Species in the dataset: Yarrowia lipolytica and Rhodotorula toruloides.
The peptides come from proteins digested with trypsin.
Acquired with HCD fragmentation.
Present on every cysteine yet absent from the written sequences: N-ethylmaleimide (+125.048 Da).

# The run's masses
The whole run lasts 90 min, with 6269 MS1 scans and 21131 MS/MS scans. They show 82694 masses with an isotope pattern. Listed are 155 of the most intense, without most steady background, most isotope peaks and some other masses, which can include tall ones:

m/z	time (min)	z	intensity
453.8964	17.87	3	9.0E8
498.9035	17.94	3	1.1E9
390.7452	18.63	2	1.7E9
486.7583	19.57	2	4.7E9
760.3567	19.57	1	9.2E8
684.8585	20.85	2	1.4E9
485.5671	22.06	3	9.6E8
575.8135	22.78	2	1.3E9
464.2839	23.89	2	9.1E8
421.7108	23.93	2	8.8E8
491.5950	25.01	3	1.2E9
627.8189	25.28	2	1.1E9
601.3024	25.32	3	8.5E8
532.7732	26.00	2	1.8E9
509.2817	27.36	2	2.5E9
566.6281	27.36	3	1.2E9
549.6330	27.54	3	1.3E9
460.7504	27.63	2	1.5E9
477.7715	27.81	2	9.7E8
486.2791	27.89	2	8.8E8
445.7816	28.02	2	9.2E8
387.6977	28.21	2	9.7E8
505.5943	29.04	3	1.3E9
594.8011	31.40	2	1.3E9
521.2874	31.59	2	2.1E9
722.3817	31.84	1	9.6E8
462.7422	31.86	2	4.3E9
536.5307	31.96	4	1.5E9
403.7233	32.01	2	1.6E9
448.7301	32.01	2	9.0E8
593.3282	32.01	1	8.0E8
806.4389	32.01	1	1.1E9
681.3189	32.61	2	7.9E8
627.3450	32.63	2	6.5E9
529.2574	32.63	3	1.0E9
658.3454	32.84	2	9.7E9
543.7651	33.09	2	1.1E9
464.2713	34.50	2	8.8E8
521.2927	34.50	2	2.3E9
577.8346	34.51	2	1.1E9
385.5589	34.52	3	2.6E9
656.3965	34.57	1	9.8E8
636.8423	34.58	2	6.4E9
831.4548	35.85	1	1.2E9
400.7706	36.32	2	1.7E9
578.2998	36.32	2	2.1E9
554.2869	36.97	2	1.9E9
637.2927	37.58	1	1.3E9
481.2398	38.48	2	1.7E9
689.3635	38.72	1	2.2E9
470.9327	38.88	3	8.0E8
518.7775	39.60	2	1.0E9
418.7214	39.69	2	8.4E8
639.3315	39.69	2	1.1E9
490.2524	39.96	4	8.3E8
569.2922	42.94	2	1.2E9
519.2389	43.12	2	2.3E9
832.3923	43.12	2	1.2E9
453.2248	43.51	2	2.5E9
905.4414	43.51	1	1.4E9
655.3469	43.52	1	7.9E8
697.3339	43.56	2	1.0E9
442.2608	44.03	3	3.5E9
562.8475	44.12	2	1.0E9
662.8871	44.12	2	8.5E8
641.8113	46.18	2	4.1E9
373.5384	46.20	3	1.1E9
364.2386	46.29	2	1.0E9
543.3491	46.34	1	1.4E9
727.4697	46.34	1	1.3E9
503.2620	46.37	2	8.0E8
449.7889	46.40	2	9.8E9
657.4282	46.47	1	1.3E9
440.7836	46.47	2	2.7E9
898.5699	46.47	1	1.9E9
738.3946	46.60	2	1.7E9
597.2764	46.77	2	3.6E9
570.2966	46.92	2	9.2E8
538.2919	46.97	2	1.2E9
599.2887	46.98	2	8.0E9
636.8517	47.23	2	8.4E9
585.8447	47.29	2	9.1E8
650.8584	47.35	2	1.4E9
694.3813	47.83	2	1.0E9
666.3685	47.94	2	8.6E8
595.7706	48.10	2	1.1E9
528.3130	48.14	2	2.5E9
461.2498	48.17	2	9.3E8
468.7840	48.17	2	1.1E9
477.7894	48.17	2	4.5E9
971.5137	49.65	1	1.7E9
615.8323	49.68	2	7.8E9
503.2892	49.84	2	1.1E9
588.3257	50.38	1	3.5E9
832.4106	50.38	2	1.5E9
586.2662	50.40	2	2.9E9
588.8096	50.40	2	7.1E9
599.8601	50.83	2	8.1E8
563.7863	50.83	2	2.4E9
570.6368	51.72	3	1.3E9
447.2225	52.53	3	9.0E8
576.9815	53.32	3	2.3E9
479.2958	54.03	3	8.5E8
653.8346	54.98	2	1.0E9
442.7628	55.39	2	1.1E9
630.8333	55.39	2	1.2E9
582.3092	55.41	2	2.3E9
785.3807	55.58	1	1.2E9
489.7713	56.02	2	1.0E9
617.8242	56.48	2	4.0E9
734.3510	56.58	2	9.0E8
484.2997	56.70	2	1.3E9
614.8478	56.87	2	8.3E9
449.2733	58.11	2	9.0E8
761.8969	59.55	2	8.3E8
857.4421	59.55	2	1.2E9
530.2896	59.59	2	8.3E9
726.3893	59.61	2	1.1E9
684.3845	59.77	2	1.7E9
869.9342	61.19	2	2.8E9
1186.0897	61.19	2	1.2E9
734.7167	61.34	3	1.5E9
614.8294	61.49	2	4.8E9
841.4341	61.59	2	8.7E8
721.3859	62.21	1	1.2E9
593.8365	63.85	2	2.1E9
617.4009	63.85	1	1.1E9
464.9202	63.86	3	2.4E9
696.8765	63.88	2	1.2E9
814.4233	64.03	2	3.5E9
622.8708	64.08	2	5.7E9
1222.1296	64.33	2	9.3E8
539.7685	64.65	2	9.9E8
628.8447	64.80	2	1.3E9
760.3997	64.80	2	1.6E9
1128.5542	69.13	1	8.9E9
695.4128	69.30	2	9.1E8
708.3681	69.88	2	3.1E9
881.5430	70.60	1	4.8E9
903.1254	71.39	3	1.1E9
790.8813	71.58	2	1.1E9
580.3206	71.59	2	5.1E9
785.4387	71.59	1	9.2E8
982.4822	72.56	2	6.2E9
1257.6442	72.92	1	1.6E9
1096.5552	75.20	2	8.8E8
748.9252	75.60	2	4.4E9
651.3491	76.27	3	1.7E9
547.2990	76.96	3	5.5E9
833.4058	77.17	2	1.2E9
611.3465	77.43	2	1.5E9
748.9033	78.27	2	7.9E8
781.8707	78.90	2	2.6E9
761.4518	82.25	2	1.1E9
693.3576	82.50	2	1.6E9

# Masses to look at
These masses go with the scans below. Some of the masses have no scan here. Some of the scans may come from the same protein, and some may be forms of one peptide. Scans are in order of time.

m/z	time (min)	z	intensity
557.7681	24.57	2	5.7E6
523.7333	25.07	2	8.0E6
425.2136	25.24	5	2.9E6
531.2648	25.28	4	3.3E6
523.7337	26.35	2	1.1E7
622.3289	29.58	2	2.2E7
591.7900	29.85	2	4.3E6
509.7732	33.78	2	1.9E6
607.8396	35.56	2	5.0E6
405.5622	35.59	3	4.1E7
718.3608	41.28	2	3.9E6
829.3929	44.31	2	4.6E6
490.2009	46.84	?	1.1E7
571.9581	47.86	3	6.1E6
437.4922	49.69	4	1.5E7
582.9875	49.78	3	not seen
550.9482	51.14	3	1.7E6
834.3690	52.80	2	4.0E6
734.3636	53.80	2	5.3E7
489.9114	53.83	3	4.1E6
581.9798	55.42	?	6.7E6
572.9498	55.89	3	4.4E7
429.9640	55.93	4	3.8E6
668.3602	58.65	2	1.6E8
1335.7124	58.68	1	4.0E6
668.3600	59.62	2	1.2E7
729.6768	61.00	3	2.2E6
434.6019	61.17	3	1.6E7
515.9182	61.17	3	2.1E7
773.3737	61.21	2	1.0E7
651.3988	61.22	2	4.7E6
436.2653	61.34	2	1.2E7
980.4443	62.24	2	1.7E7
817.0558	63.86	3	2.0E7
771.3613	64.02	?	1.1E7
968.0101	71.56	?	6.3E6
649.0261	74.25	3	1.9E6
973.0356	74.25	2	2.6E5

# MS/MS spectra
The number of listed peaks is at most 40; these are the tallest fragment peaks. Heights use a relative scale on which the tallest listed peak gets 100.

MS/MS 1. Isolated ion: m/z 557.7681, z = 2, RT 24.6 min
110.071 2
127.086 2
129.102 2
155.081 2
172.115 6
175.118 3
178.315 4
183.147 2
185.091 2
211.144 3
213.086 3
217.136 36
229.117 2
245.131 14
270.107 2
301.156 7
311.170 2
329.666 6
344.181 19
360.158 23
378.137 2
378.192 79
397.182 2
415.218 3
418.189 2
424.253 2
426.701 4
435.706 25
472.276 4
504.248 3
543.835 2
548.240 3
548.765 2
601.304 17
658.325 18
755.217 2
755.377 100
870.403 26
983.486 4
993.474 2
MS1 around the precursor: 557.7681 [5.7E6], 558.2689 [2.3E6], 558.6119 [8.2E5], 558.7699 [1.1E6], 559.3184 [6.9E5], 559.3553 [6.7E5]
Match: MLDPGPSNQR
Match probability: 99%
Fragment annotation:
175.118 → y1
504.248 → y4
601.304 → y5
301.156 → y5²⁺
658.325 → y6
329.666 → y6²⁺
755.377 → y7
378.192 → y7²⁺
870.403 → y8
435.706 → y8²⁺
983.486 → y9
245.131 → b2
360.158 → b3
426.701 → y8-H2O²⁺
217.136 → a2
548.765 → precursor-H2O²⁺
127.086 → internal PG-CO
155.081 → internal PG
185.091 → internal PS
213.086 → internal DP
229.117 → internal LD
270.107 → internal DPG

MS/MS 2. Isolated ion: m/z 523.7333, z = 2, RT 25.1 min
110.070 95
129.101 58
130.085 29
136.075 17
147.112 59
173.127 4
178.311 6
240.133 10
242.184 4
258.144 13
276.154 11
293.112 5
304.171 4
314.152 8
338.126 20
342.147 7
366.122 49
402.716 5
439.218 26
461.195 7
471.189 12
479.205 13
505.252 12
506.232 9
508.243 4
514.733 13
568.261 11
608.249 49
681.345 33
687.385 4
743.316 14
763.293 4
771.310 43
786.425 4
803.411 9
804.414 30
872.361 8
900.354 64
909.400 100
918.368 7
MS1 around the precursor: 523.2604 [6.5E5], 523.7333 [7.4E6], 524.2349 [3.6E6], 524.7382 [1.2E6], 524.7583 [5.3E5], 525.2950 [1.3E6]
Match: HCIEYEK
Match probability: 99%
Fragment annotation:
147.112 → y1
276.154 → y2
439.218 → y3
568.261 → y4
681.345 → y5
909.400 → y6
366.122 → b2
479.205 → b3
608.249 → b4
771.310 → b5
900.354 → b6
129.101 → y1-H2O
130.085 → y1-NH3
258.144 → y2-H2O
461.195 → b3-H2O
338.126 → a2
743.316 → a5
872.361 → a6
514.733 → precursor-H2O²⁺
293.112 → internal EY
314.152 → internal CI-CO
342.147 → internal CI
471.189 → internal CIE
110.070 → imm. H
136.075 → imm. Y

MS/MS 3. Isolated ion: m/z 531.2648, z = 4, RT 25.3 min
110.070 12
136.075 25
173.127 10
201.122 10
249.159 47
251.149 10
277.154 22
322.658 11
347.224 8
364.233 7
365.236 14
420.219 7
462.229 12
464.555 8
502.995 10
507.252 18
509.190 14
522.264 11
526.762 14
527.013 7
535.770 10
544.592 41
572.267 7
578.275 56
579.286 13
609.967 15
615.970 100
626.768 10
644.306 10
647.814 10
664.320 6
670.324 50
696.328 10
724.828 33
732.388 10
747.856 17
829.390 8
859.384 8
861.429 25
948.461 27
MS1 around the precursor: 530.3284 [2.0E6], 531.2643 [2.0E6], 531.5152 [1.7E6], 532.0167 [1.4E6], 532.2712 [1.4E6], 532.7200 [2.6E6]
Match: LYITHAEHSGALGQHSASSR
Match probability: 99%
Fragment annotation:
420.219 → y4
507.252 → y5
644.306 → y6
322.658 → y6²⁺
829.390 → y8
535.770 → y11²⁺
579.286 → y12²⁺
647.814 → y13²⁺
747.856 → y15²⁺
544.592 → y16³⁺
578.275 → y17³⁺
615.970 → y18³⁺
462.229 → y18⁴⁺
670.324 → y19³⁺
502.995 → y19⁴⁺
277.154 → b2
526.762 → b9²⁺
249.159 → a2
527.013 → precursor-NH3⁴⁺
110.070 → imm. H
136.075 → imm. Y

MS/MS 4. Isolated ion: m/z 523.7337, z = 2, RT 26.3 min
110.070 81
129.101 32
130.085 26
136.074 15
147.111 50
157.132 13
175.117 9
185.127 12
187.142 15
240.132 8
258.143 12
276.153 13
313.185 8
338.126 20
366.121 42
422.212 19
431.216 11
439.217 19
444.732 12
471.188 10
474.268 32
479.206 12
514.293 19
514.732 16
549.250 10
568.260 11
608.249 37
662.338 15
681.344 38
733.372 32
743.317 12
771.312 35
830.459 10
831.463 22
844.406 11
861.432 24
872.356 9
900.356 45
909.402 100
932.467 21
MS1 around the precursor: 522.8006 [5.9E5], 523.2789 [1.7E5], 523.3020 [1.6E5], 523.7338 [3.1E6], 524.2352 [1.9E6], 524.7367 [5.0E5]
Same precursor as scan 2. Shared peaks include that scan's b5, b6, y1, y2, y3, y4, y5 and y6.
Match: HCIEYEK
Match probability: 99%
Fragment annotation:
147.111 → y1
276.153 → y2
439.217 → y3
568.260 → y4
681.344 → y5
909.402 → y6
366.121 → b2
479.206 → b3
608.249 → b4
771.312 → b5
900.356 → b6
129.101 → y1-H2O
130.085 → y1-NH3
258.143 → y2-H2O
338.126 → a2
743.317 → a5
872.356 → a6
514.732 → precursor-H2O²⁺
471.188 → internal CIE
110.070 → imm. H
136.074 → imm. Y

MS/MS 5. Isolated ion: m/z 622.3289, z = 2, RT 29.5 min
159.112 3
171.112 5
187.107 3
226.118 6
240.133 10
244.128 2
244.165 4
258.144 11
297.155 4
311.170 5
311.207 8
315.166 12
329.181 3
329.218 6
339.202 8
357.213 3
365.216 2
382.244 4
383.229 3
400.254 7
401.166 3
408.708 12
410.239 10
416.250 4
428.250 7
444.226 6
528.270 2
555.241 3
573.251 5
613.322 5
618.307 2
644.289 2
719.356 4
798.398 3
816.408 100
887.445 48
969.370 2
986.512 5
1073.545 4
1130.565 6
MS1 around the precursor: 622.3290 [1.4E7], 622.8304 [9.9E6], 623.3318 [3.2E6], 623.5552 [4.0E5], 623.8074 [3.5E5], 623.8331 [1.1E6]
Match: LGSVAPTSDTAPK
Match probability: 99%
Fragment annotation:
244.165 → y2
416.250 → y4
618.307 → y6
719.356 → y7
816.408 → y8
408.708 → y8²⁺
887.445 → y9
444.226 → y9²⁺
986.512 → y10
1073.545 → y11
1130.565 → y12
171.112 → b2
258.144 → b3
357.213 → b4
428.250 → b5
798.398 → y8-H2O
528.270 → y11-H2O²⁺
240.133 → b3-H2O
339.202 → b4-H2O
410.239 → b5-H2O
329.218 → a4
400.254 → a5
613.322 → precursor-H2O²⁺
159.112 → internal SV-CO
187.107 → internal SV
226.118 → internal GSV-H2O
244.128 → internal GSV
315.166 → internal GSVA
401.166 → internal PTSD
573.251 → internal PTSDTA

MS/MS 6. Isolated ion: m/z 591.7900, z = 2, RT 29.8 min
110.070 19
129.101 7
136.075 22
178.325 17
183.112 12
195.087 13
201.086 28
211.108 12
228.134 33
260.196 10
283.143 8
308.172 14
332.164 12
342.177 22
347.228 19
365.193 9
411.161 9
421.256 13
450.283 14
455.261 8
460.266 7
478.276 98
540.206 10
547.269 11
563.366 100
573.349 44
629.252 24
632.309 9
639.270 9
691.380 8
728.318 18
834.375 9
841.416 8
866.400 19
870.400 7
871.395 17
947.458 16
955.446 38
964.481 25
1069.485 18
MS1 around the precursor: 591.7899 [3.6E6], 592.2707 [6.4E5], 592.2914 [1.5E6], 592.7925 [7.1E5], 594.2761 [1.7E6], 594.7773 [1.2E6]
Match: LNNLVHGSEEA
Match probability: 99%
Fragment annotation:
629.252 → y6
728.318 → y7
955.446 → y9
1069.485 → y10
228.134 → b2
342.177 → b3
455.261 → b4
691.380 → b6
964.481 → b9
547.269 → b10²⁺
201.086 → y2-H2O
211.108 → b2-NH3
947.458 → b9-NH3
411.161 → internal HGSE
110.070 → imm. H

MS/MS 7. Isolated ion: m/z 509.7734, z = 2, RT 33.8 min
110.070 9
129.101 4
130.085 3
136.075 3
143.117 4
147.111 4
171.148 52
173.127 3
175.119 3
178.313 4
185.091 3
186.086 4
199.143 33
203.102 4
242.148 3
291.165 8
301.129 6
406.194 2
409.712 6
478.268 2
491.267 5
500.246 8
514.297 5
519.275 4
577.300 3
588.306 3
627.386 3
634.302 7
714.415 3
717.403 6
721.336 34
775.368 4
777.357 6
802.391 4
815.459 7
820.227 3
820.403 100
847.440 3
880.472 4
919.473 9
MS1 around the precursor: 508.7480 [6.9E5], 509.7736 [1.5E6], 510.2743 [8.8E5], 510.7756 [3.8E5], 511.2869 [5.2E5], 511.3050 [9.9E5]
Match: VVVSDLDGSK
Match probability: 99%
Fragment annotation:
147.111 → y1
291.165 → y3
406.194 → y4
519.275 → y5
634.302 → y6
721.336 → y7
820.403 → y8
919.473 → y9
199.143 → b2
129.101 → y1-H2O
130.085 → y1-NH3
802.391 → y8-H2O
171.148 → a2

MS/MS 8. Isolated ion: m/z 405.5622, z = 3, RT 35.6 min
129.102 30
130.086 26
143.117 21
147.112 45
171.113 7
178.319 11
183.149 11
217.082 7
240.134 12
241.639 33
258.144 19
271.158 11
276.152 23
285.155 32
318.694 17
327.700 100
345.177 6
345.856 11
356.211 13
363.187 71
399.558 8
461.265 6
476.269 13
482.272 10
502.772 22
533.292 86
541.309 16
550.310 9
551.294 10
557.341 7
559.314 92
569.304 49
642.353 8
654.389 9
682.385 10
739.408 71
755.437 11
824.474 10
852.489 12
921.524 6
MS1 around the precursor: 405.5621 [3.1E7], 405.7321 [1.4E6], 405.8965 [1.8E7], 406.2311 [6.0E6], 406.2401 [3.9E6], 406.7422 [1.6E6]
Match: PLRDSLGISEK
Match probability: 99%
Fragment annotation:
147.112 → y1
276.152 → y2
363.187 → y3
476.269 → y4
533.292 → y5
502.772 → y9²⁺
559.314 → y10²⁺
482.272 → b4
241.639 → b4²⁺
569.304 → b5
285.155 → b5²⁺
682.385 → b6
739.408 → b7
852.489 → b8
129.102 → y1-H2O
130.086 → y1-NH3
258.144 → y2-H2O
345.177 → y3-H2O
550.310 → y10-H2O²⁺
551.294 → b5-H2O
461.265 → b9-H2O²⁺
183.149 → a2
541.309 → a5
654.389 → a6
399.558 → precursor-H2O³⁺
143.117 → internal LG-CO
171.113 → internal LG
217.082 → internal SE

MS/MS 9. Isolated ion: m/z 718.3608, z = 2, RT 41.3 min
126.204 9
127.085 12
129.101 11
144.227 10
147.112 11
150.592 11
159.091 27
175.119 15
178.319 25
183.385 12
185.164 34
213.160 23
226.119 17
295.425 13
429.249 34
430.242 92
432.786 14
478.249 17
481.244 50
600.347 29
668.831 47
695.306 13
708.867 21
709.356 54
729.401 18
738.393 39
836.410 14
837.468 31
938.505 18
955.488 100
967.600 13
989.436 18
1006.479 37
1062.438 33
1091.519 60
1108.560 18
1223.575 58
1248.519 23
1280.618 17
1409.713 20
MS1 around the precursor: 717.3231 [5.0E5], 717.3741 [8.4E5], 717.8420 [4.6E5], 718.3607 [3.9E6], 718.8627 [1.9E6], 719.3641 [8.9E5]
Match: VLDH[+15.9949]PEEGLPASR
Match probability: 90%
Fragment annotation:
175.119 → y1
430.242 → y4
600.347 → y6
729.401 → y7
955.488 → y9
478.249 → y9²⁺
1108.560 → y10
1223.575 → y11
668.831 → y12²⁺
213.160 → b2
481.244 → b4
1006.479 → b9
1091.519 → y10-NH3
185.164 → a2
709.356 → precursor-H2O²⁺

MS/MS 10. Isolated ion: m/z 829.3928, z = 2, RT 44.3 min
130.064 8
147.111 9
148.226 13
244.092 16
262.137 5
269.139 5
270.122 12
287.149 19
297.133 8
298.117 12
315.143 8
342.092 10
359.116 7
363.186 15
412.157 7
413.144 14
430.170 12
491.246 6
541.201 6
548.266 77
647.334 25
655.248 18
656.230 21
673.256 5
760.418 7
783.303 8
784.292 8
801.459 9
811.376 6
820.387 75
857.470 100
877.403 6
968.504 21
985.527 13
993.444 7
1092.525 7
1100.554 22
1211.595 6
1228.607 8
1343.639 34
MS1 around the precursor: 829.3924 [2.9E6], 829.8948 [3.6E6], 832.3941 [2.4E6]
Match: QWDQDQPLVGQTDK
Match probability: 99%
Fragment annotation:
147.111 → y1
262.137 → y2
363.186 → y3
491.246 → y4
548.266 → y5
647.334 → y6
760.418 → y7
857.470 → y8
985.527 → y9
1100.554 → y10
1228.607 → y11
1343.639 → y12
315.143 → b2
430.170 → b3
673.256 → b5
968.504 → y9-NH3
1211.595 → y11-NH3
297.133 → b2-H2O
298.117 → b2-NH3
412.157 → b3-H2O
413.144 → b3-NH3
541.201 → b4-NH3
655.248 → b5-H2O
656.230 → b5-NH3
783.303 → b6-H2O
784.292 → b6-NH3
993.444 → b8-H2O
287.149 → a2
820.387 → precursor-H2O²⁺
244.092 → internal DQ
359.116 → internal DQD

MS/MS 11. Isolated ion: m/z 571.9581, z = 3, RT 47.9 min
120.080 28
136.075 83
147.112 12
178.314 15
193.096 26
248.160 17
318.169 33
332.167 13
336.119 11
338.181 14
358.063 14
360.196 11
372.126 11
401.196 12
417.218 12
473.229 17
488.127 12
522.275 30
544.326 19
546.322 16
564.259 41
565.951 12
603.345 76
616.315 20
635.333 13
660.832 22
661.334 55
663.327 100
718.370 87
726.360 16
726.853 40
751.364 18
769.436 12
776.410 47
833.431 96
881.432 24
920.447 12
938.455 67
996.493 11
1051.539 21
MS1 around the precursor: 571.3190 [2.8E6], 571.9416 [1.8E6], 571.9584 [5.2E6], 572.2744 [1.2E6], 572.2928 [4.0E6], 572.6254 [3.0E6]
Match: RPM[+15.9949]YVLGYDGGLQTK
Match probability: 99%
Fragment annotation:
147.112 → y1
248.160 → y2
546.322 → y5
603.345 → y6
718.370 → y7
881.432 → y8
938.455 → y9
1051.539 → y10
401.196 → b3
564.259 → b4
663.327 → b5
332.167 → b5²⁺
776.410 → b6
833.431 → b7
417.218 → b7²⁺
996.493 → b8
920.447 → y9-H2O
769.436 → b7-CH4SO
635.333 → a5
565.951 → precursor-H2O³⁺
336.119 → internal GYD
136.075 → imm. Y

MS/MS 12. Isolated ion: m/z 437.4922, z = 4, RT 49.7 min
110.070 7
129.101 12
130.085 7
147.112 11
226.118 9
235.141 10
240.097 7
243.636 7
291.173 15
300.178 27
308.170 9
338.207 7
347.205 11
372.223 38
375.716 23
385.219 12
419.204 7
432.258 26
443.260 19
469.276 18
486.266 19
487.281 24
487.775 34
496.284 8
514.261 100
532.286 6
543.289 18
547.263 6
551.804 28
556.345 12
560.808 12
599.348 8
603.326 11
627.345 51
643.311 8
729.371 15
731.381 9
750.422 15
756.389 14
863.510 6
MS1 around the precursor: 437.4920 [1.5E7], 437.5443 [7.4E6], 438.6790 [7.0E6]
Match: LRDELEQLGHIAPQK
Match probability: 99%
Fragment annotation:
147.112 → y1
372.223 → y3
443.260 → y4
556.345 → y5
347.205 → y6²⁺
750.422 → y7
375.716 → y7²⁺
863.510 → y8
432.258 → y8²⁺
496.284 → y9²⁺
560.808 → y10²⁺
385.219 → b3
514.261 → b4
627.345 → b5
756.389 → b6
129.101 → y1-H2O
130.085 → y1-NH3
487.775 → y9-NH3²⁺
551.804 → y10-H2O²⁺
486.266 → a4
599.348 → a5
226.118 → internal PQ
308.170 → internal LGH
110.070 → imm. H

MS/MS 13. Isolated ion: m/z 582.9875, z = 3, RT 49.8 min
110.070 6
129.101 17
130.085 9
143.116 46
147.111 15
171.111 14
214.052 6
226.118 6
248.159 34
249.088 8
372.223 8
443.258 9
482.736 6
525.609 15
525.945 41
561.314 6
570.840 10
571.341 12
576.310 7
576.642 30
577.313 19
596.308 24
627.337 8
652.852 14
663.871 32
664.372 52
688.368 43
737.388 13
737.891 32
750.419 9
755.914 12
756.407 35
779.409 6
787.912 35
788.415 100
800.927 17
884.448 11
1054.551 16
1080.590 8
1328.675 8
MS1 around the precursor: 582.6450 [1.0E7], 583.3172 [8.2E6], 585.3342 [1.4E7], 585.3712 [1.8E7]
Same neutral mass as scan 12, at another charge and at about the same time. Shared peaks include that scan's b5, y1, y3, y4 and y7.
Match: LRDELEQLGHIAPQK
Match probability: 99%
Fragment annotation:
147.111 → y1
372.223 → y3
443.258 → y4
750.419 → y7
627.337 → b5
884.448 → b7
1054.551 → b9
596.308 → b10²⁺
652.852 → b11²⁺
688.368 → b12²⁺
800.927 → b14²⁺
129.101 → y1-H2O
130.085 → y1-NH3
577.313 → precursor-NH3³⁺
110.070 → imm. H

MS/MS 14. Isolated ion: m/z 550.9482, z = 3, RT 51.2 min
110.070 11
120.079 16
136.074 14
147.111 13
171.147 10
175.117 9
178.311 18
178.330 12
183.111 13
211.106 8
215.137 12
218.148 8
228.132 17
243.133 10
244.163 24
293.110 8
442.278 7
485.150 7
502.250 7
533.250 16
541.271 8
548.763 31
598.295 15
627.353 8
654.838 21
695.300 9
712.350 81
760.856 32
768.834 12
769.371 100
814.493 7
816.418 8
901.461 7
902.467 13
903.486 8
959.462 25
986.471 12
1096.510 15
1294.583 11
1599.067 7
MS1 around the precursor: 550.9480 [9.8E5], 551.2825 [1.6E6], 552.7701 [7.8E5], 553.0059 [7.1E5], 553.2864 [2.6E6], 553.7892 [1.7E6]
Match: LNN[+0.9840]LVHGSEEAELPK
Match probability: 99%
Fragment annotation:
147.111 → y1
244.163 → y2
959.462 → y9
1096.510 → y10
548.763 → y10²⁺
598.295 → y11²⁺
654.838 → y12²⁺
712.350 → y13²⁺
769.371 → y14²⁺
228.132 → b2
1294.583 → b12
760.856 → y14-NH3²⁺
211.106 → b2-NH3
215.137 → internal EL-CO
243.133 → internal EL
110.070 → imm. H

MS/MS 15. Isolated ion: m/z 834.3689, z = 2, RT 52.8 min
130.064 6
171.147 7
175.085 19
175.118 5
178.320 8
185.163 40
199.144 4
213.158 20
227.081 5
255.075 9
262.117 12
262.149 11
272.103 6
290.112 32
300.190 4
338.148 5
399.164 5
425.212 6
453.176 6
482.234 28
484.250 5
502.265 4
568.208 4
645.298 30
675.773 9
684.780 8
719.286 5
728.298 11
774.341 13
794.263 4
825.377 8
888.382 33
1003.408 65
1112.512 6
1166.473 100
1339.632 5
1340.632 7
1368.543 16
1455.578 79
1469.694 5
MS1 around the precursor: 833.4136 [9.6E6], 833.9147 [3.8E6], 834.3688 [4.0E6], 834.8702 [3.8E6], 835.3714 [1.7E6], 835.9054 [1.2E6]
Match: LVSW[+15.9949]YDNEYGYSR
Match probability: 90%
Fragment annotation:
175.118 → y1
262.149 → y2
425.212 → y3
482.234 → y4
645.298 → y5
774.341 → y6
888.382 → y7
1003.408 → y8
1166.473 → y9
1368.543 → y10
684.780 → y10²⁺
1455.578 → y11
728.298 → y11²⁺
213.158 → b2
300.190 → b3
502.265 → b4
675.773 → y10-H2O²⁺
719.286 → y11-H2O²⁺
484.250 → b4-H2O
185.163 → a2
262.117 → internal SW[+15.9949]-CO
272.103 → internal SW[+15.9949]-H2O
290.112 → internal SW[+15.9949]
453.176 → internal SW[+15.9949]Y

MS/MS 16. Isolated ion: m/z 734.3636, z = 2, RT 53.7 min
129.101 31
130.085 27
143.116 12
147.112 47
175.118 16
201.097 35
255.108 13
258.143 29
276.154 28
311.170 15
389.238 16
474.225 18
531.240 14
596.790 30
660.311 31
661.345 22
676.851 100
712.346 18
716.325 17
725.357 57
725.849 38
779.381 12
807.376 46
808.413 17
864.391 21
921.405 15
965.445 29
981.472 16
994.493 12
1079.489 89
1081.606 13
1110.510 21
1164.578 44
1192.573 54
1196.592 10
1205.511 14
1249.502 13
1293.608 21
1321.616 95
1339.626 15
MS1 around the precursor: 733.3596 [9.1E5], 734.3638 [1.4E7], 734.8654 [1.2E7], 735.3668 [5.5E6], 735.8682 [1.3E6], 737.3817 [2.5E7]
Match: DRTTWFGTNLEK
Match probability: 99%
Fragment annotation:
147.112 → y1
276.154 → y2
389.238 → y3
661.345 → y6
808.413 → y7
994.493 → y8
1196.592 → y10
676.851 → y11²⁺
474.225 → b4
660.311 → b5
807.376 → b6
864.391 → b7
965.445 → b8
1079.489 → b9
1192.573 → b10
596.790 → b10²⁺
1321.616 → b11
129.101 → y1-H2O
130.085 → y1-NH3
258.143 → y2-H2O
255.108 → b2-NH3
531.240 → b9-H2O²⁺
779.381 → a6
1164.578 → a10
725.357 → precursor-H2O²⁺
725.849 → precursor-NH3²⁺

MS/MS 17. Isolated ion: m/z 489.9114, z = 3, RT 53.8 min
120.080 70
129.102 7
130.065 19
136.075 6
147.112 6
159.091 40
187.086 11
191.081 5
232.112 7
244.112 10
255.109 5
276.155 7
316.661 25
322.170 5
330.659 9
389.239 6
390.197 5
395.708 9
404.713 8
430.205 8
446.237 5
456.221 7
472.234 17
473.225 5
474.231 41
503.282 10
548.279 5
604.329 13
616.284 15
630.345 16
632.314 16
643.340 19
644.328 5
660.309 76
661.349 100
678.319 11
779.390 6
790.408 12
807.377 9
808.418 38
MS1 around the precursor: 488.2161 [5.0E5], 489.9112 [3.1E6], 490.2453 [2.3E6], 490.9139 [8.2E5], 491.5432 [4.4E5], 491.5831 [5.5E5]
The same neutral mass as scan 16, in a different charge state and at about the same time. Shared peaks include scan 16's b4, b5, b6, y1, y2, y3, y6 and y7.
Match: DRTTWFGTNLEK
Match probability: 99%
Fragment annotation:
147.112 → y1
276.155 → y2
389.239 → y3
503.282 → y4
604.329 → y5
661.349 → y6
808.418 → y7
404.713 → y7²⁺
548.279 → y9²⁺
474.231 → b4
660.309 → b5
330.659 → b5²⁺
807.377 → b6
129.102 → y1-H2O
643.340 → y6-H2O
644.328 → y6-NH3
322.170 → y6-H2O²⁺
790.408 → y7-H2O
395.708 → y7-H2O²⁺
255.109 → b2-NH3
456.221 → b4-H2O
446.237 → a4
632.314 → a5
120.080 → imm. F
159.091 → imm. W

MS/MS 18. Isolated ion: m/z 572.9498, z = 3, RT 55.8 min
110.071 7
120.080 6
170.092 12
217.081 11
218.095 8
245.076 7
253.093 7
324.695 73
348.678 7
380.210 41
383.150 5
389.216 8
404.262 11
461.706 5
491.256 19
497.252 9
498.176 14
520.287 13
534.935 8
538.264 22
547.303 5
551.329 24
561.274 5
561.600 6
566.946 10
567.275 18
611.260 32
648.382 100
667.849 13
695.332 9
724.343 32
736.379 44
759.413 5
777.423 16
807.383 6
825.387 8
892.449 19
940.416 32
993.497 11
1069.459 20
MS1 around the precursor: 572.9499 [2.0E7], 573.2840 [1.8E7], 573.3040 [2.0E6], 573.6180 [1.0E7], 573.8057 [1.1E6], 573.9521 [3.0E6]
Match: NMHDLLTDEPFTRK
Match probability: 99%
Fragment annotation:
404.262 → y3
551.329 → y4
648.382 → y5
324.695 → y5²⁺
777.423 → y6
389.216 → y6²⁺
892.449 → y7
993.497 → y8
497.252 → y8²⁺
667.849 → y11²⁺
736.379 → y12²⁺
491.256 → y12³⁺
534.935 → y13³⁺
383.150 → b3
498.176 → b4
611.260 → b5
724.343 → b6
825.387 → b7
940.416 → b8
1069.459 → b9
759.413 → y6-H2O
380.210 → y6-H2O²⁺
807.383 → b7-H2O
461.706 → b8-H2O²⁺
218.095 → a2
566.946 → precursor-H2O³⁺
567.275 → precursor-NH3³⁺
217.081 → internal TD
245.076 → internal DE
253.093 → internal HD
110.071 → imm. H
120.080 → imm. F

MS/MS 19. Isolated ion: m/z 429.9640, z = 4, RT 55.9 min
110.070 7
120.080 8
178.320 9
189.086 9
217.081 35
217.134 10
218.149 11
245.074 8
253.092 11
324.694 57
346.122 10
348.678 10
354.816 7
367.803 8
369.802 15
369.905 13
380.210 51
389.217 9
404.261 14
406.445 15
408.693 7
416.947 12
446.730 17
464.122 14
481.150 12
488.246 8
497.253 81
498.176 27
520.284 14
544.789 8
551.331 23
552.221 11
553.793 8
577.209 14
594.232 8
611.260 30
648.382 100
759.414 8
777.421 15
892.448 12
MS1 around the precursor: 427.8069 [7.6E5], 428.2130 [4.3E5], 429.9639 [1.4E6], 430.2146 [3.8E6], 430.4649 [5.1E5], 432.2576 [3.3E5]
The same neutral mass as scan 18, at another charge and at about the same time. Shared peaks include that scan's y3, y4, y5, y5²⁺, y6, y6²⁺, y7 and y8²⁺.
Match: NMHDLLTDEPFTRK
Match probability: 99%
Fragment annotation:
404.261 → y3
551.331 → y4
648.382 → y5
324.694 → y5²⁺
777.421 → y6
389.217 → y6²⁺
892.448 → y7
446.730 → y7²⁺
497.253 → y8²⁺
553.793 → y9²⁺
498.176 → b4
611.260 → b5
759.414 → y6-H2O
380.210 → y6-H2O²⁺
488.246 → y8-H2O²⁺
544.789 → y9-H2O²⁺
481.150 → b4-NH3
594.232 → b5-NH3
189.086 → internal TD-CO
217.081 → internal TD
245.074 → internal DE
253.092 → internal HD
346.122 → internal TDE
110.070 → imm. H
120.080 → imm. F

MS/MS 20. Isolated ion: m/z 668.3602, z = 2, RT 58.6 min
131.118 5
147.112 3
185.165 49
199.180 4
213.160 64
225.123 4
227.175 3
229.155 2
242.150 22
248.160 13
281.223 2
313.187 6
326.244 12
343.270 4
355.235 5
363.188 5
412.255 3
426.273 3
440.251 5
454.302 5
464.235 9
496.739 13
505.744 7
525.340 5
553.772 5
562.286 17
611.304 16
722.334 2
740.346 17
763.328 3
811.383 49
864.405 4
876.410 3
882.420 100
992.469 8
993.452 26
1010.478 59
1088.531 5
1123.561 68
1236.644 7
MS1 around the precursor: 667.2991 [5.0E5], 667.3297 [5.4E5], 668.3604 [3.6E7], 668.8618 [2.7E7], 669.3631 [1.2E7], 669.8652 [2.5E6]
Match: VLLQAAEFTDTK
Match probability: 99%
Fragment annotation:
147.112 → y1
248.160 → y2
363.188 → y3
464.235 → y4
611.304 → y5
740.346 → y6
811.383 → y7
882.420 → y8
1010.478 → y9
505.744 → y9²⁺
1123.561 → y10
562.286 → y10²⁺
1236.644 → y11
213.160 → b2
326.244 → b3
454.302 → b4
525.340 → b5
722.334 → y6-H2O
864.405 → y8-H2O
992.469 → y9-H2O
993.452 → y9-NH3
496.739 → y9-H2O²⁺
553.772 → y10-NH3²⁺
185.165 → a2
199.180 → internal LL-CO
227.175 → internal LL
242.150 → internal LQ
313.187 → internal LQA
355.235 → internal LLQ
426.273 → internal LLQA

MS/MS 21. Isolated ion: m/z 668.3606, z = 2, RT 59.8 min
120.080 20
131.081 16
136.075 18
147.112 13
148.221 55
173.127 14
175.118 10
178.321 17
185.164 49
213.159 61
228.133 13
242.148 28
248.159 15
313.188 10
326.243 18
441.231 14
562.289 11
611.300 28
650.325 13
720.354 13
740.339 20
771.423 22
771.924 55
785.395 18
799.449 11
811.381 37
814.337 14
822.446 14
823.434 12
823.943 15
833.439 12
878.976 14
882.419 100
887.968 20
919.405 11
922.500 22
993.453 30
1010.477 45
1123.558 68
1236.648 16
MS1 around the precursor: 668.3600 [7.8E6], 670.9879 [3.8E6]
The same precursor as scan 20. Shared peaks include scan 20's y5, y6, y7, y8, y9, y10, y10²⁺ and y11.
Match: VLLQAAEFTDTK
Match probability: 99%
Fragment annotation:
147.112 → y1
248.159 → y2
611.300 → y5
740.339 → y6
811.381 → y7
882.419 → y8
1010.477 → y9
1123.558 → y10
562.289 → y10²⁺
1236.648 → y11
213.159 → b2
326.243 → b3
993.453 → y9-NH3
185.164 → a2
242.148 → internal LQ
313.188 → internal LQA
120.080 → imm. F

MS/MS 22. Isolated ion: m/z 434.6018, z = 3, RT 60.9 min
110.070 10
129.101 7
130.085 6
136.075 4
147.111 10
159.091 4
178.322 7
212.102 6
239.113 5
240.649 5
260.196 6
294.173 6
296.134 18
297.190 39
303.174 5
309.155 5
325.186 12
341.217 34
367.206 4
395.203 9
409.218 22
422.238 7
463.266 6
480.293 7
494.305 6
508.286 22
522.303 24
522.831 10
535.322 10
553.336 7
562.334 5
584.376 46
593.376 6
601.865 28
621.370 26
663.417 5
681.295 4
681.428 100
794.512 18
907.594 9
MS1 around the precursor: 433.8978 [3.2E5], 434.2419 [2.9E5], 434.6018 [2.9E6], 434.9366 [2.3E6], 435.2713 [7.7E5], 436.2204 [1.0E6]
Match: VGTHLLPPNLLK
Match probability: 99%
Fragment annotation:
147.111 → y1
260.196 → y2
584.376 → y5
681.428 → y6
341.217 → y6²⁺
794.512 → y7
907.594 → y8
522.831 → y9²⁺
601.865 → y11²⁺
395.203 → b4
508.286 → b5
621.370 → b6
130.085 → y1-NH3
129.101 → a2
367.206 → a4
480.293 → a5
593.376 → a6
212.102 → internal PN
239.113 → internal TH
296.134 → internal GTH
309.155 → internal PPN
325.186 → internal PNL
409.218 → internal GTHL
422.238 → internal LPPN
535.322 → internal PPNLL
110.070 → imm. H

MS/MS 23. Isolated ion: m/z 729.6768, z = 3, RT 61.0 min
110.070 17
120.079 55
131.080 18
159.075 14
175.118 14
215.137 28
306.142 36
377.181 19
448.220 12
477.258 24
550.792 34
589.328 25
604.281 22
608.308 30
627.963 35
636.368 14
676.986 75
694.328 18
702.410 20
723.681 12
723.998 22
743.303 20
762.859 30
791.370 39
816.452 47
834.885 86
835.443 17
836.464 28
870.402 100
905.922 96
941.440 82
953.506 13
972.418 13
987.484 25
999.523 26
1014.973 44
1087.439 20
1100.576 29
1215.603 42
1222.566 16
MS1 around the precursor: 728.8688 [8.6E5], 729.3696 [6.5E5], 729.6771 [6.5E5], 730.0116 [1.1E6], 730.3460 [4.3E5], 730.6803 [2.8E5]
Match: SAFAAASGHGDDFHNITELAR
Match probability: 99%
Fragment annotation:
175.118 → y1
589.328 → y5
702.410 → y6
816.452 → y7
953.506 → y8
477.258 → y8²⁺
1100.576 → y9
550.792 → y9²⁺
1215.603 → y10
608.308 → y10²⁺
694.328 → y12²⁺
762.859 → y13²⁺
791.370 → y14²⁺
834.885 → y15²⁺
870.402 → y16²⁺
905.922 → y17²⁺
941.440 → y18²⁺
627.963 → y18³⁺
1014.973 → y19²⁺
676.986 → y19³⁺
159.075 → b2
306.142 → b3
377.181 → b4
448.220 → b5
972.418 → b11
1087.439 → b12
743.303 → b15²⁺
131.080 → a2
723.998 → precursor-NH3³⁺
215.137 → internal IT
110.070 → imm. H
120.079 → imm. F

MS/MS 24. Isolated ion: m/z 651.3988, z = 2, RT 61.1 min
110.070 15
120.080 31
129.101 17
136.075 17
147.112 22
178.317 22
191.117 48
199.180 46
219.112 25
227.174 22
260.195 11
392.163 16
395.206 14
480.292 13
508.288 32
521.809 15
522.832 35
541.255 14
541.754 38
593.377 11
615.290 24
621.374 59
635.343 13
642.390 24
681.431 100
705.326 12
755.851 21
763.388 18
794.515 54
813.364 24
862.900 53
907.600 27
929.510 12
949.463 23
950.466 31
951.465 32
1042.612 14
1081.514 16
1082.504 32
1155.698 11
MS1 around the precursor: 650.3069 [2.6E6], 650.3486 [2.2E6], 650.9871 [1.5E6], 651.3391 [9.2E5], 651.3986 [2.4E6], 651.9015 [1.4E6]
Same neutral mass as scan 22, at another charge and at about the same time. Shared peaks include that scan's b5, b6, y1, y2, y6, y7, y8 and y9²⁺.
Match: VGTHLLPPNLLK
Match probability: 99%
Fragment annotation:
147.112 → y1
260.195 → y2
681.431 → y6
794.515 → y7
907.600 → y8
522.832 → y9²⁺
395.206 → b4
508.288 → b5
621.374 → b6
929.510 → b9
1042.612 → b10
521.809 → b10²⁺
1155.698 → b11
129.101 → a2
480.292 → a5
593.377 → a6
642.390 → precursor-H2O²⁺
199.180 → internal LL-CO
227.174 → internal LL
110.070 → imm. H

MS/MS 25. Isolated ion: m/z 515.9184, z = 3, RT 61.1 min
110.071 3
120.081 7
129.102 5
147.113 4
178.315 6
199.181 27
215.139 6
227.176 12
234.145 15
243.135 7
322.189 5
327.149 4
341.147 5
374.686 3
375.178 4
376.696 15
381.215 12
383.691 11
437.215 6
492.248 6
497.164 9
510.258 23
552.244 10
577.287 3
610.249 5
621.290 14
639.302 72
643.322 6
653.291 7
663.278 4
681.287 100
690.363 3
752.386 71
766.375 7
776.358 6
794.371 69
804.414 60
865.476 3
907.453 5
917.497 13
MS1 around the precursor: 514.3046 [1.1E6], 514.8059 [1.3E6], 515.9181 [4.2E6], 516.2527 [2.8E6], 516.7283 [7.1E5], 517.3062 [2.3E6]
Match: AIHDDEILEEFSK
Match probability: 99%
Fragment annotation:
147.113 → y1
234.145 → y2
381.215 → y3
510.258 → y4
639.302 → y5
752.386 → y6
376.696 → y6²⁺
865.476 → y7
322.189 → b3
437.215 → b4
552.244 → b5
681.287 → b6
341.147 → b6²⁺
794.371 → b7
907.453 → b8
129.102 → y1-H2O
492.248 → y4-H2O
621.290 → y5-H2O
663.278 → b6-H2O
776.358 → b7-H2O
653.291 → a6
766.375 → a7
199.181 → internal IL-CO
215.139 → internal EI-CO
227.176 → internal IL
243.135 → internal EI
497.164 → internal HDDE
110.071 → imm. H
120.081 → imm. F

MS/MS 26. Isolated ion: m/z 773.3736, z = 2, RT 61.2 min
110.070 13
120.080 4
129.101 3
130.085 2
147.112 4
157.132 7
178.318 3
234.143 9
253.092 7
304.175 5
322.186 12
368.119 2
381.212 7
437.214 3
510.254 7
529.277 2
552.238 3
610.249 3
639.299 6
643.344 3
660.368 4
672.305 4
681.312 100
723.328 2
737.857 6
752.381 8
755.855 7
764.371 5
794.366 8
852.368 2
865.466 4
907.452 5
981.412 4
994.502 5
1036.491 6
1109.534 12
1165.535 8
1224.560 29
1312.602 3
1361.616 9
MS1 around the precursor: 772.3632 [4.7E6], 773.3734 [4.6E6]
The same neutral mass as scan 25, in a different charge state and at about the same time. Shared peaks include scan 25's b8, y1, y2, y3, y4, y5, y6 and y7.
Match: AIHDDEILEEFSK
Match probability: 99%
Fragment annotation:
147.112 → y1
234.143 → y2
381.212 → y3
510.254 → y4
639.299 → y5
752.381 → y6
865.466 → y7
994.502 → y8
1109.534 → y9
1224.560 → y10
1361.616 → y11
681.312 → y11²⁺
737.857 → y12²⁺
322.186 → b3
437.214 → b4
552.238 → b5
794.366 → b7
907.452 → b8
1036.491 → b9
1165.535 → b10
1312.602 → b11
129.101 → y1-H2O
130.085 → y1-NH3
672.305 → y11-H2O²⁺
304.175 → b3-H2O
157.132 → a2
764.371 → precursor-H2O²⁺
253.092 → internal HD
368.119 → internal HDD
110.070 → imm. H
120.080 → imm. F

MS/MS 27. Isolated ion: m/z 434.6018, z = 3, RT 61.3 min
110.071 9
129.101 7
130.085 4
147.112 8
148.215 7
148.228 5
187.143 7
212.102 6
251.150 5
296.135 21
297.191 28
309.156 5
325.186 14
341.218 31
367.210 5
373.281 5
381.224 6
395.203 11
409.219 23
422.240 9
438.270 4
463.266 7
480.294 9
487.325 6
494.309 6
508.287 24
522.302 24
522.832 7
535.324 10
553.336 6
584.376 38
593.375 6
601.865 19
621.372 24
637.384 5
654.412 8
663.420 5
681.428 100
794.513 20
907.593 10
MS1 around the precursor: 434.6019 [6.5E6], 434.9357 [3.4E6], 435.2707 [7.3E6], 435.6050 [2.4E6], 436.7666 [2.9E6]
The same precursor as scan 22 and at about the same time. The peaks in common include that scan's y1, y5, y6, y6²⁺, y7, y8, y9²⁺ and y11²⁺.
Match: VGTHLLPPNLLK
Match probability: 99%
Fragment annotation:
147.112 → y1
373.281 → y3
187.143 → y3²⁺
487.325 → y4
584.376 → y5
681.428 → y6
341.218 → y6²⁺
794.513 → y7
907.593 → y8
522.832 → y9²⁺
601.865 → y11²⁺
395.203 → b4
508.287 → b5
621.372 → b6
130.085 → y1-NH3
129.101 → a2
367.210 → a4
480.294 → a5
593.375 → a6
212.102 → internal PN
251.150 → internal HL
296.135 → internal GTH
309.156 → internal PPN
325.186 → internal PNL
409.219 → internal GTHL
422.240 → internal LPPN
438.270 → internal PNLL
535.324 → internal PPNLL
110.071 → imm. H

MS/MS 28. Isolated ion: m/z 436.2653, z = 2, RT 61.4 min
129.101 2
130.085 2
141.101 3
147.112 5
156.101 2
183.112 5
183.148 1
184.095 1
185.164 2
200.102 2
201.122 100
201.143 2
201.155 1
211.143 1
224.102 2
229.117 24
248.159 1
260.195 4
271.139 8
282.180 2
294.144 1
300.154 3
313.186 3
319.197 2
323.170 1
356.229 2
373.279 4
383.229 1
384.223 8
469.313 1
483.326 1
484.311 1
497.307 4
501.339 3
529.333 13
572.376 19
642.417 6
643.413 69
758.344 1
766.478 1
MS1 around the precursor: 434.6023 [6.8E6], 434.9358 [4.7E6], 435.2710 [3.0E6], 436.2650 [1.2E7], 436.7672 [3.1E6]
Match: DLAAQLLK
Match probability: 99%
Fragment annotation:
147.112 → y1
260.195 → y2
373.279 → y3
501.339 → y4
572.376 → y5
643.413 → y6
229.117 → b2
300.154 → b3
129.101 → y1-H2O
130.085 → y1-NH3
483.326 → y4-H2O
484.311 → y4-NH3
201.122 → a2
200.102 → internal AQ
271.139 → internal AAQ
313.186 → internal AQL
384.223 → internal LAAQ

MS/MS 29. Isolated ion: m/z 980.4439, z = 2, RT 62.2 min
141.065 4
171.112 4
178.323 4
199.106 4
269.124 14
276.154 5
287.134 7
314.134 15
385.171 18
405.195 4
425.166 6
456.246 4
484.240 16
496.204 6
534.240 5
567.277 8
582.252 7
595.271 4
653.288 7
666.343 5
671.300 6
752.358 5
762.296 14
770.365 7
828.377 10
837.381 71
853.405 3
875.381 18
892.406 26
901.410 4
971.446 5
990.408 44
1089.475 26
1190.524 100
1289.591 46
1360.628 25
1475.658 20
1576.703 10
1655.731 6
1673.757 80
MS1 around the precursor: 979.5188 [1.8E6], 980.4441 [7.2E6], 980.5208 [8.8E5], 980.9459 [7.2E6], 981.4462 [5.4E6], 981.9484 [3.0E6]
Match: ASQPTDAVTVDLCEEEK
Match probability: 99%
Fragment annotation:
276.154 → y2
405.195 → y3
534.240 → y4
762.296 → y5
875.381 → y6
990.408 → y7
1089.475 → y8
1190.524 → y9
1289.591 → y10
1360.628 → y11
1475.658 → y12
1576.703 → y13
1673.757 → y14
837.381 → y14²⁺
901.410 → y15²⁺
287.134 → b3
671.300 → b7
770.365 → b8
1655.731 → y14-H2O
828.377 → y14-H2O²⁺
892.406 → y15-H2O²⁺
141.065 → b2-H2O
269.124 → b3-H2O
582.252 → b6-H2O
653.288 → b7-H2O
752.358 → b8-H2O
853.405 → b9-H2O
971.446 → precursor-H2O²⁺
171.112 → internal AV
199.106 → internal PT
314.134 → internal PTD
385.171 → internal PTDA
484.240 → internal PTDAV

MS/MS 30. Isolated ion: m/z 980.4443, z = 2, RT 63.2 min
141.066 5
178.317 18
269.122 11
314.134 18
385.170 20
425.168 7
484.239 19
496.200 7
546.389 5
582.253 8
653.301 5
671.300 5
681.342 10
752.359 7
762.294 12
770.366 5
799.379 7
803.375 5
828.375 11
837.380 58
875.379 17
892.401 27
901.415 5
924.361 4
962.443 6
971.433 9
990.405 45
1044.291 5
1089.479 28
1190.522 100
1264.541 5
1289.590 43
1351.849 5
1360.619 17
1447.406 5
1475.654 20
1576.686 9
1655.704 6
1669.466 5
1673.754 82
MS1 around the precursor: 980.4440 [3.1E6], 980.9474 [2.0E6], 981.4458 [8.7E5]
The same precursor as scan 29. The peaks in common include that scan's y8, y9, y10, y11, y12, y14, y14²⁺ and y15²⁺.
Match: ASQPTDAVTVDLCEEEK
Match probability: 99%
Fragment annotation:
762.294 → y5
875.379 → y6
990.405 → y7
1089.479 → y8
1190.522 → y9
1289.590 → y10
1360.619 → y11
1475.654 → y12
1673.754 → y14
837.380 → y14²⁺
901.415 → y15²⁺
671.300 → b7
770.366 → b8
828.375 → y14-H2O²⁺
892.401 → y15-H2O²⁺
141.066 → b2-H2O
269.122 → b3-H2O
582.253 → b6-H2O
752.359 → b8-H2O
971.433 → precursor-H2O²⁺
314.134 → internal PTD
385.170 → internal PTDA
484.239 → internal PTDAV

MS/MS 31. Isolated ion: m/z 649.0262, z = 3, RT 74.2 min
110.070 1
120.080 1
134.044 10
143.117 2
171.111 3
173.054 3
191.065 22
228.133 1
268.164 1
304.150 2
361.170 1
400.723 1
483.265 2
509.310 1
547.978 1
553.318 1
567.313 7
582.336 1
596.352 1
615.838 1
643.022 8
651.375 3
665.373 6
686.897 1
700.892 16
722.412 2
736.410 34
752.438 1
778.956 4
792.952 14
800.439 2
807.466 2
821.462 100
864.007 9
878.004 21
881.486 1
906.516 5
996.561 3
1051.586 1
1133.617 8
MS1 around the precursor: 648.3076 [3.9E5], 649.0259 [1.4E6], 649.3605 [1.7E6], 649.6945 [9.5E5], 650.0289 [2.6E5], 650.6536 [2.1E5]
Match: SRPQIFAPVHPVAALGLGD
Match probability: 99%
Fragment annotation:
134.044 → y1
191.065 → y2
304.150 → y3
361.170 → y4
582.336 → b5
800.439 → b7
400.723 → b7²⁺
996.561 → b9
1133.617 → b10
567.313 → b10²⁺
615.838 → b11²⁺
665.373 → b12²⁺
700.892 → b13²⁺
736.410 → b14²⁺
792.952 → b15²⁺
821.462 → b16²⁺
878.004 → b17²⁺
906.516 → b18²⁺
173.054 → y2-H2O
643.022 → precursor-H2O³⁺
143.117 → internal VA-CO
171.111 → internal VA
228.133 → internal GLG
268.164 → internal APV
509.310 → internal PVAALG
110.070 → imm. H
120.080 → imm. F

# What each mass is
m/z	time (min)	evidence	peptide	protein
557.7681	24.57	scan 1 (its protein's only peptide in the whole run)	MLDPGPSNQR	shikimate kinase (A0A2T0ACC0) (rests on one peptide)
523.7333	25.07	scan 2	HCIEYEK	BY PROTMAP: gi|472583546|gb|EMS21179.1| DNA/RNA helicase, DEAD/DEAH box type [Rhodosporidium toruloides NP11] gi|647396907|emb|CDR39593.1| RHTO0S04e06854g1_1 [Rhodosporidium toruloides] (A0A0K3C7H4)
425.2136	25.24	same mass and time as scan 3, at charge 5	LYITHAEHSGALGQHSASSR	BY PROTMAP: gi|472581502|gb|EMS19236.1| peptidyl-prolyl cis-trans isomerase-like 2 [Rhodosporidium toruloides NP11] gi|647397046|emb|CDR39813.1| RHTO0S04e10000g1_1 [Rhodosporidium toruloides] (A0A0K3CBM7)
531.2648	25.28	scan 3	LYITHAEHSGALGQHSASSR	BY PROTMAP: gi|472581502|gb|EMS19236.1| peptidyl-prolyl cis-trans isomerase-like 2 [Rhodosporidium toruloides NP11] gi|647397046|emb|CDR39813.1| RHTO0S04e10000g1_1 [Rhodosporidium toruloides] (A0A0K3CBM7)
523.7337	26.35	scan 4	HCIEYEK	BY PROTMAP: gi|472583546|gb|EMS21179.1| DNA/RNA helicase, DEAD/DEAH box type [Rhodosporidium toruloides NP11] gi|647396907|emb|CDR39593.1| RHTO0S04e06854g1_1 [Rhodosporidium toruloides] (A0A0K3C7H4)
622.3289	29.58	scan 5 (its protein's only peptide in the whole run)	LGSVAPTSDTAPK	Proteophosphoglycan 5 (A0A0K3C7X3) (rests on one peptide)
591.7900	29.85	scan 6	LNNLVHGSEEA	BY PROTMAP: gi|472583546|gb|EMS21179.1| DNA/RNA helicase, DEAD/DEAH box type [Rhodosporidium toruloides NP11] gi|647396907|emb|CDR39593.1| RHTO0S04e06854g1_1 [Rhodosporidium toruloides] (A0A0K3C7H4)
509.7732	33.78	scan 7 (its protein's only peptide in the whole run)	VVVSDLDGSK	3-oxoacyl-[acyl-carrier-protein] reductase (A0A2S9ZZ46) (rests on one peptide)
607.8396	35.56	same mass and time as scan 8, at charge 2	PLRDSLGISEK	BY PROTMAP: gi|472583546|gb|EMS21179.1| DNA/RNA helicase, DEAD/DEAH box type [Rhodosporidium toruloides NP11] gi|647396907|emb|CDR39593.1| RHTO0S04e06854g1_1 [Rhodosporidium toruloides] (A0A0K3C7H4)
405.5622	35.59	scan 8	PLRDSLGISEK	BY PROTMAP: gi|472583546|gb|EMS21179.1| DNA/RNA helicase, DEAD/DEAH box type [Rhodosporidium toruloides NP11] gi|647396907|emb|CDR39593.1| RHTO0S04e06854g1_1 [Rhodosporidium toruloides] (A0A0K3C7H4)
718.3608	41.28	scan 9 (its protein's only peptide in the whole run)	VLDH[+15.9949]PEEGLPASR	6-phosphogluconolactonase (A0A061BJ87) (rests on one peptide)
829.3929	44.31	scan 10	QWDQDQPLVGQTDK	Cryptochrome DASH (A0A0K3CA16)
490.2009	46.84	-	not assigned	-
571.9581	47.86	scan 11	RPM[+15.9949]YVLGYDGGLQTK	BY PROTMAP: gi|472583546|gb|EMS21179.1| DNA/RNA helicase, DEAD/DEAH box type [Rhodosporidium toruloides NP11] gi|647396907|emb|CDR39593.1| RHTO0S04e06854g1_1 [Rhodosporidium toruloides] (A0A0K3C7H4)
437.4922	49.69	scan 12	LRDELEQLGHIAPQK	MIF4G/MA4 domain-containing protein (A0A0K3C716)
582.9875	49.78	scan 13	LRDELEQLGHIAPQK	MIF4G/MA4 domain-containing protein (A0A0K3C716)
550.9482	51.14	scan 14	LNN[+0.9840]LVHGSEEAELPK	BY PROTMAP: gi|472583546|gb|EMS21179.1| DNA/RNA helicase, DEAD/DEAH box type [Rhodosporidium toruloides NP11] gi|647396907|emb|CDR39593.1| RHTO0S04e06854g1_1 [Rhodosporidium toruloides] (A0A0K3C7H4)
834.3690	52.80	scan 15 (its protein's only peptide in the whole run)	LVSW[+15.9949]YDNEYGYSR	Glyceraldehyde-3-phosphate dehydrogenase (A0A0K3CP51) (rests on one peptide)
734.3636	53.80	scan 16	DRTTWFGTNLEK	BY PROTMAP: gi|472581502|gb|EMS19236.1| peptidyl-prolyl cis-trans isomerase-like 2 [Rhodosporidium toruloides NP11] gi|647397046|emb|CDR39813.1| RHTO0S04e10000g1_1 [Rhodosporidium toruloides] (A0A0K3CBM7)
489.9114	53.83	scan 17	DRTTWFGTNLEK	BY PROTMAP: gi|472581502|gb|EMS19236.1| peptidyl-prolyl cis-trans isomerase-like 2 [Rhodosporidium toruloides NP11] gi|647397046|emb|CDR39813.1| RHTO0S04e10000g1_1 [Rhodosporidium toruloides] (A0A0K3CBM7)
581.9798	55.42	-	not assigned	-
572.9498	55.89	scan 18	NMHDLLTDEPFTRK	BY PROTMAP: gi|472581502|gb|EMS19236.1| peptidyl-prolyl cis-trans isomerase-like 2 [Rhodosporidium toruloides NP11] gi|647397046|emb|CDR39813.1| RHTO0S04e10000g1_1 [Rhodosporidium toruloides] (A0A0K3CBM7)
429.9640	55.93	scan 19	NMHDLLTDEPFTRK	BY PROTMAP: gi|472581502|gb|EMS19236.1| peptidyl-prolyl cis-trans isomerase-like 2 [Rhodosporidium toruloides NP11] gi|647397046|emb|CDR39813.1| RHTO0S04e10000g1_1 [Rhodosporidium toruloides] (A0A0K3CBM7)
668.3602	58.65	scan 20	VLLQAAEFTDTK	BY PROTMAP: gi|472583546|gb|EMS21179.1| DNA/RNA helicase, DEAD/DEAH box type [Rhodosporidium toruloides NP11] gi|647396907|emb|CDR39593.1| RHTO0S04e06854g1_1 [Rhodosporidium toruloides] (A0A0K3C7H4)
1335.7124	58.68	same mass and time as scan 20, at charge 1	VLLQAAEFTDTK	BY PROTMAP: gi|472583546|gb|EMS21179.1| DNA/RNA helicase, DEAD/DEAH box type [Rhodosporidium toruloides NP11] gi|647396907|emb|CDR39593.1| RHTO0S04e06854g1_1 [Rhodosporidium toruloides] (A0A0K3C7H4)
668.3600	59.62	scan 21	VLLQAAEFTDTK	BY PROTMAP: gi|472583546|gb|EMS21179.1| DNA/RNA helicase, DEAD/DEAH box type [Rhodosporidium toruloides NP11] gi|647396907|emb|CDR39593.1| RHTO0S04e06854g1_1 [Rhodosporidium toruloides] (A0A0K3C7H4)
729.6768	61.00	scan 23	SAFAAASGHGDDFHNITELAR	BY PROTMAP: gi|472583546|gb|EMS21179.1| DNA/RNA helicase, DEAD/DEAH box type [Rhodosporidium toruloides NP11] gi|647396907|emb|CDR39593.1| RHTO0S04e06854g1_1 [Rhodosporidium toruloides] (A0A0K3C7H4)
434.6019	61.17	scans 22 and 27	VGTHLLPPNLLK	U1 small nuclear ribonucleoprotein 70 kDa (A0A0K3CR10)
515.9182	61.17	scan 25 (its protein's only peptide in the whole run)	AIHDDEILEEFSK	Serine/threonine-protein phosphatase 2A activator (A0A0K3CGQ2) (rests on one peptide)
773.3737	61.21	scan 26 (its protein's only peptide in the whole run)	AIHDDEILEEFSK	Serine/threonine-protein phosphatase 2A activator (A0A0K3CGQ2) (rests on one peptide)
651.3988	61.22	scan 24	VGTHLLPPNLLK	U1 small nuclear ribonucleoprotein 70 kDa (A0A0K3CR10)
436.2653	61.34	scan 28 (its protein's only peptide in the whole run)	DLAAQLLK	BY PROTMAP: gi|342321004|gb|EGU12942.1| 2-dehydropantoate 2-reductase [Rhodotorula glutinis ATCC 204091] (A0A0K3CEW0) (rests on one peptide)
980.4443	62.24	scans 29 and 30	ASQPTDAVTVDLCEEEK	U1 small nuclear ribonucleoprotein 70 kDa (A0A0K3CR10)
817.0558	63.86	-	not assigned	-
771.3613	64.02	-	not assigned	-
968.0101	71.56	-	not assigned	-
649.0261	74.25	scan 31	SRPQIFAPVHPVAALGLGD	BY PROTMAP: gi|472583546|gb|EMS21179.1| DNA/RNA helicase, DEAD/DEAH box type [Rhodosporidium toruloides NP11] gi|647396907|emb|CDR39593.1| RHTO0S04e06854g1_1 [Rhodosporidium toruloides] (A0A0K3C7H4)
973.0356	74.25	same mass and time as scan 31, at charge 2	SRPQIFAPVHPVAALGLGD	BY PROTMAP: gi|472583546|gb|EMS21179.1| DNA/RNA helicase, DEAD/DEAH box type [Rhodosporidium toruloides NP11] gi|647396907|emb|CDR39593.1| RHTO0S04e06854g1_1 [Rhodosporidium toruloides] (A0A0K3C7H4)

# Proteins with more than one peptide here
- Scans 2, 4, 6, 8, 11, 14, 20, 21, 23 and 31: 8 peptides of BY PROTMAP: gi|472583546|gb|EMS21179.1| DNA/RNA helicase, DEAD/DEAH box type [Rhodosporidium toruloides NP11] gi|647396907|emb|CDR39593.1| RHTO0S04e06854g1_1 [Rhodosporidium toruloides] (FGENESH: predicted gene_1.276, A0A0K3C7H4). These scans cover residues 160-174, 201-212, 1067-1085, 1133-1139, 1171-1181, 1447-1461 and 1665-1685 of its 1831 residues.
- Scans 3, 16, 17, 18 and 19: 3 peptides of BY PROTMAP: gi|472581502|gb|EMS19236.1| peptidyl-prolyl cis-trans isomerase-like 2 [Rhodosporidium toruloides NP11] gi|647397046|emb|CDR39813.1| RHTO0S04e10000g1_1 [Rhodosporidium toruloides] (FGENESH: predicted gene_1.407, A0A0K3CBM7). These scans cover residues 9-28, 143-156 and 486-497 of its 571 residues.
- Scans 22, 24, 27, 29 and 30: 2 peptides of U1 small nuclear ribonucleoprotein 70 kDa (FGENESH: predicted gene_15.42, A0A0K3CR10). These scans cover residues 2-13 and 156-172 of its 475 residues.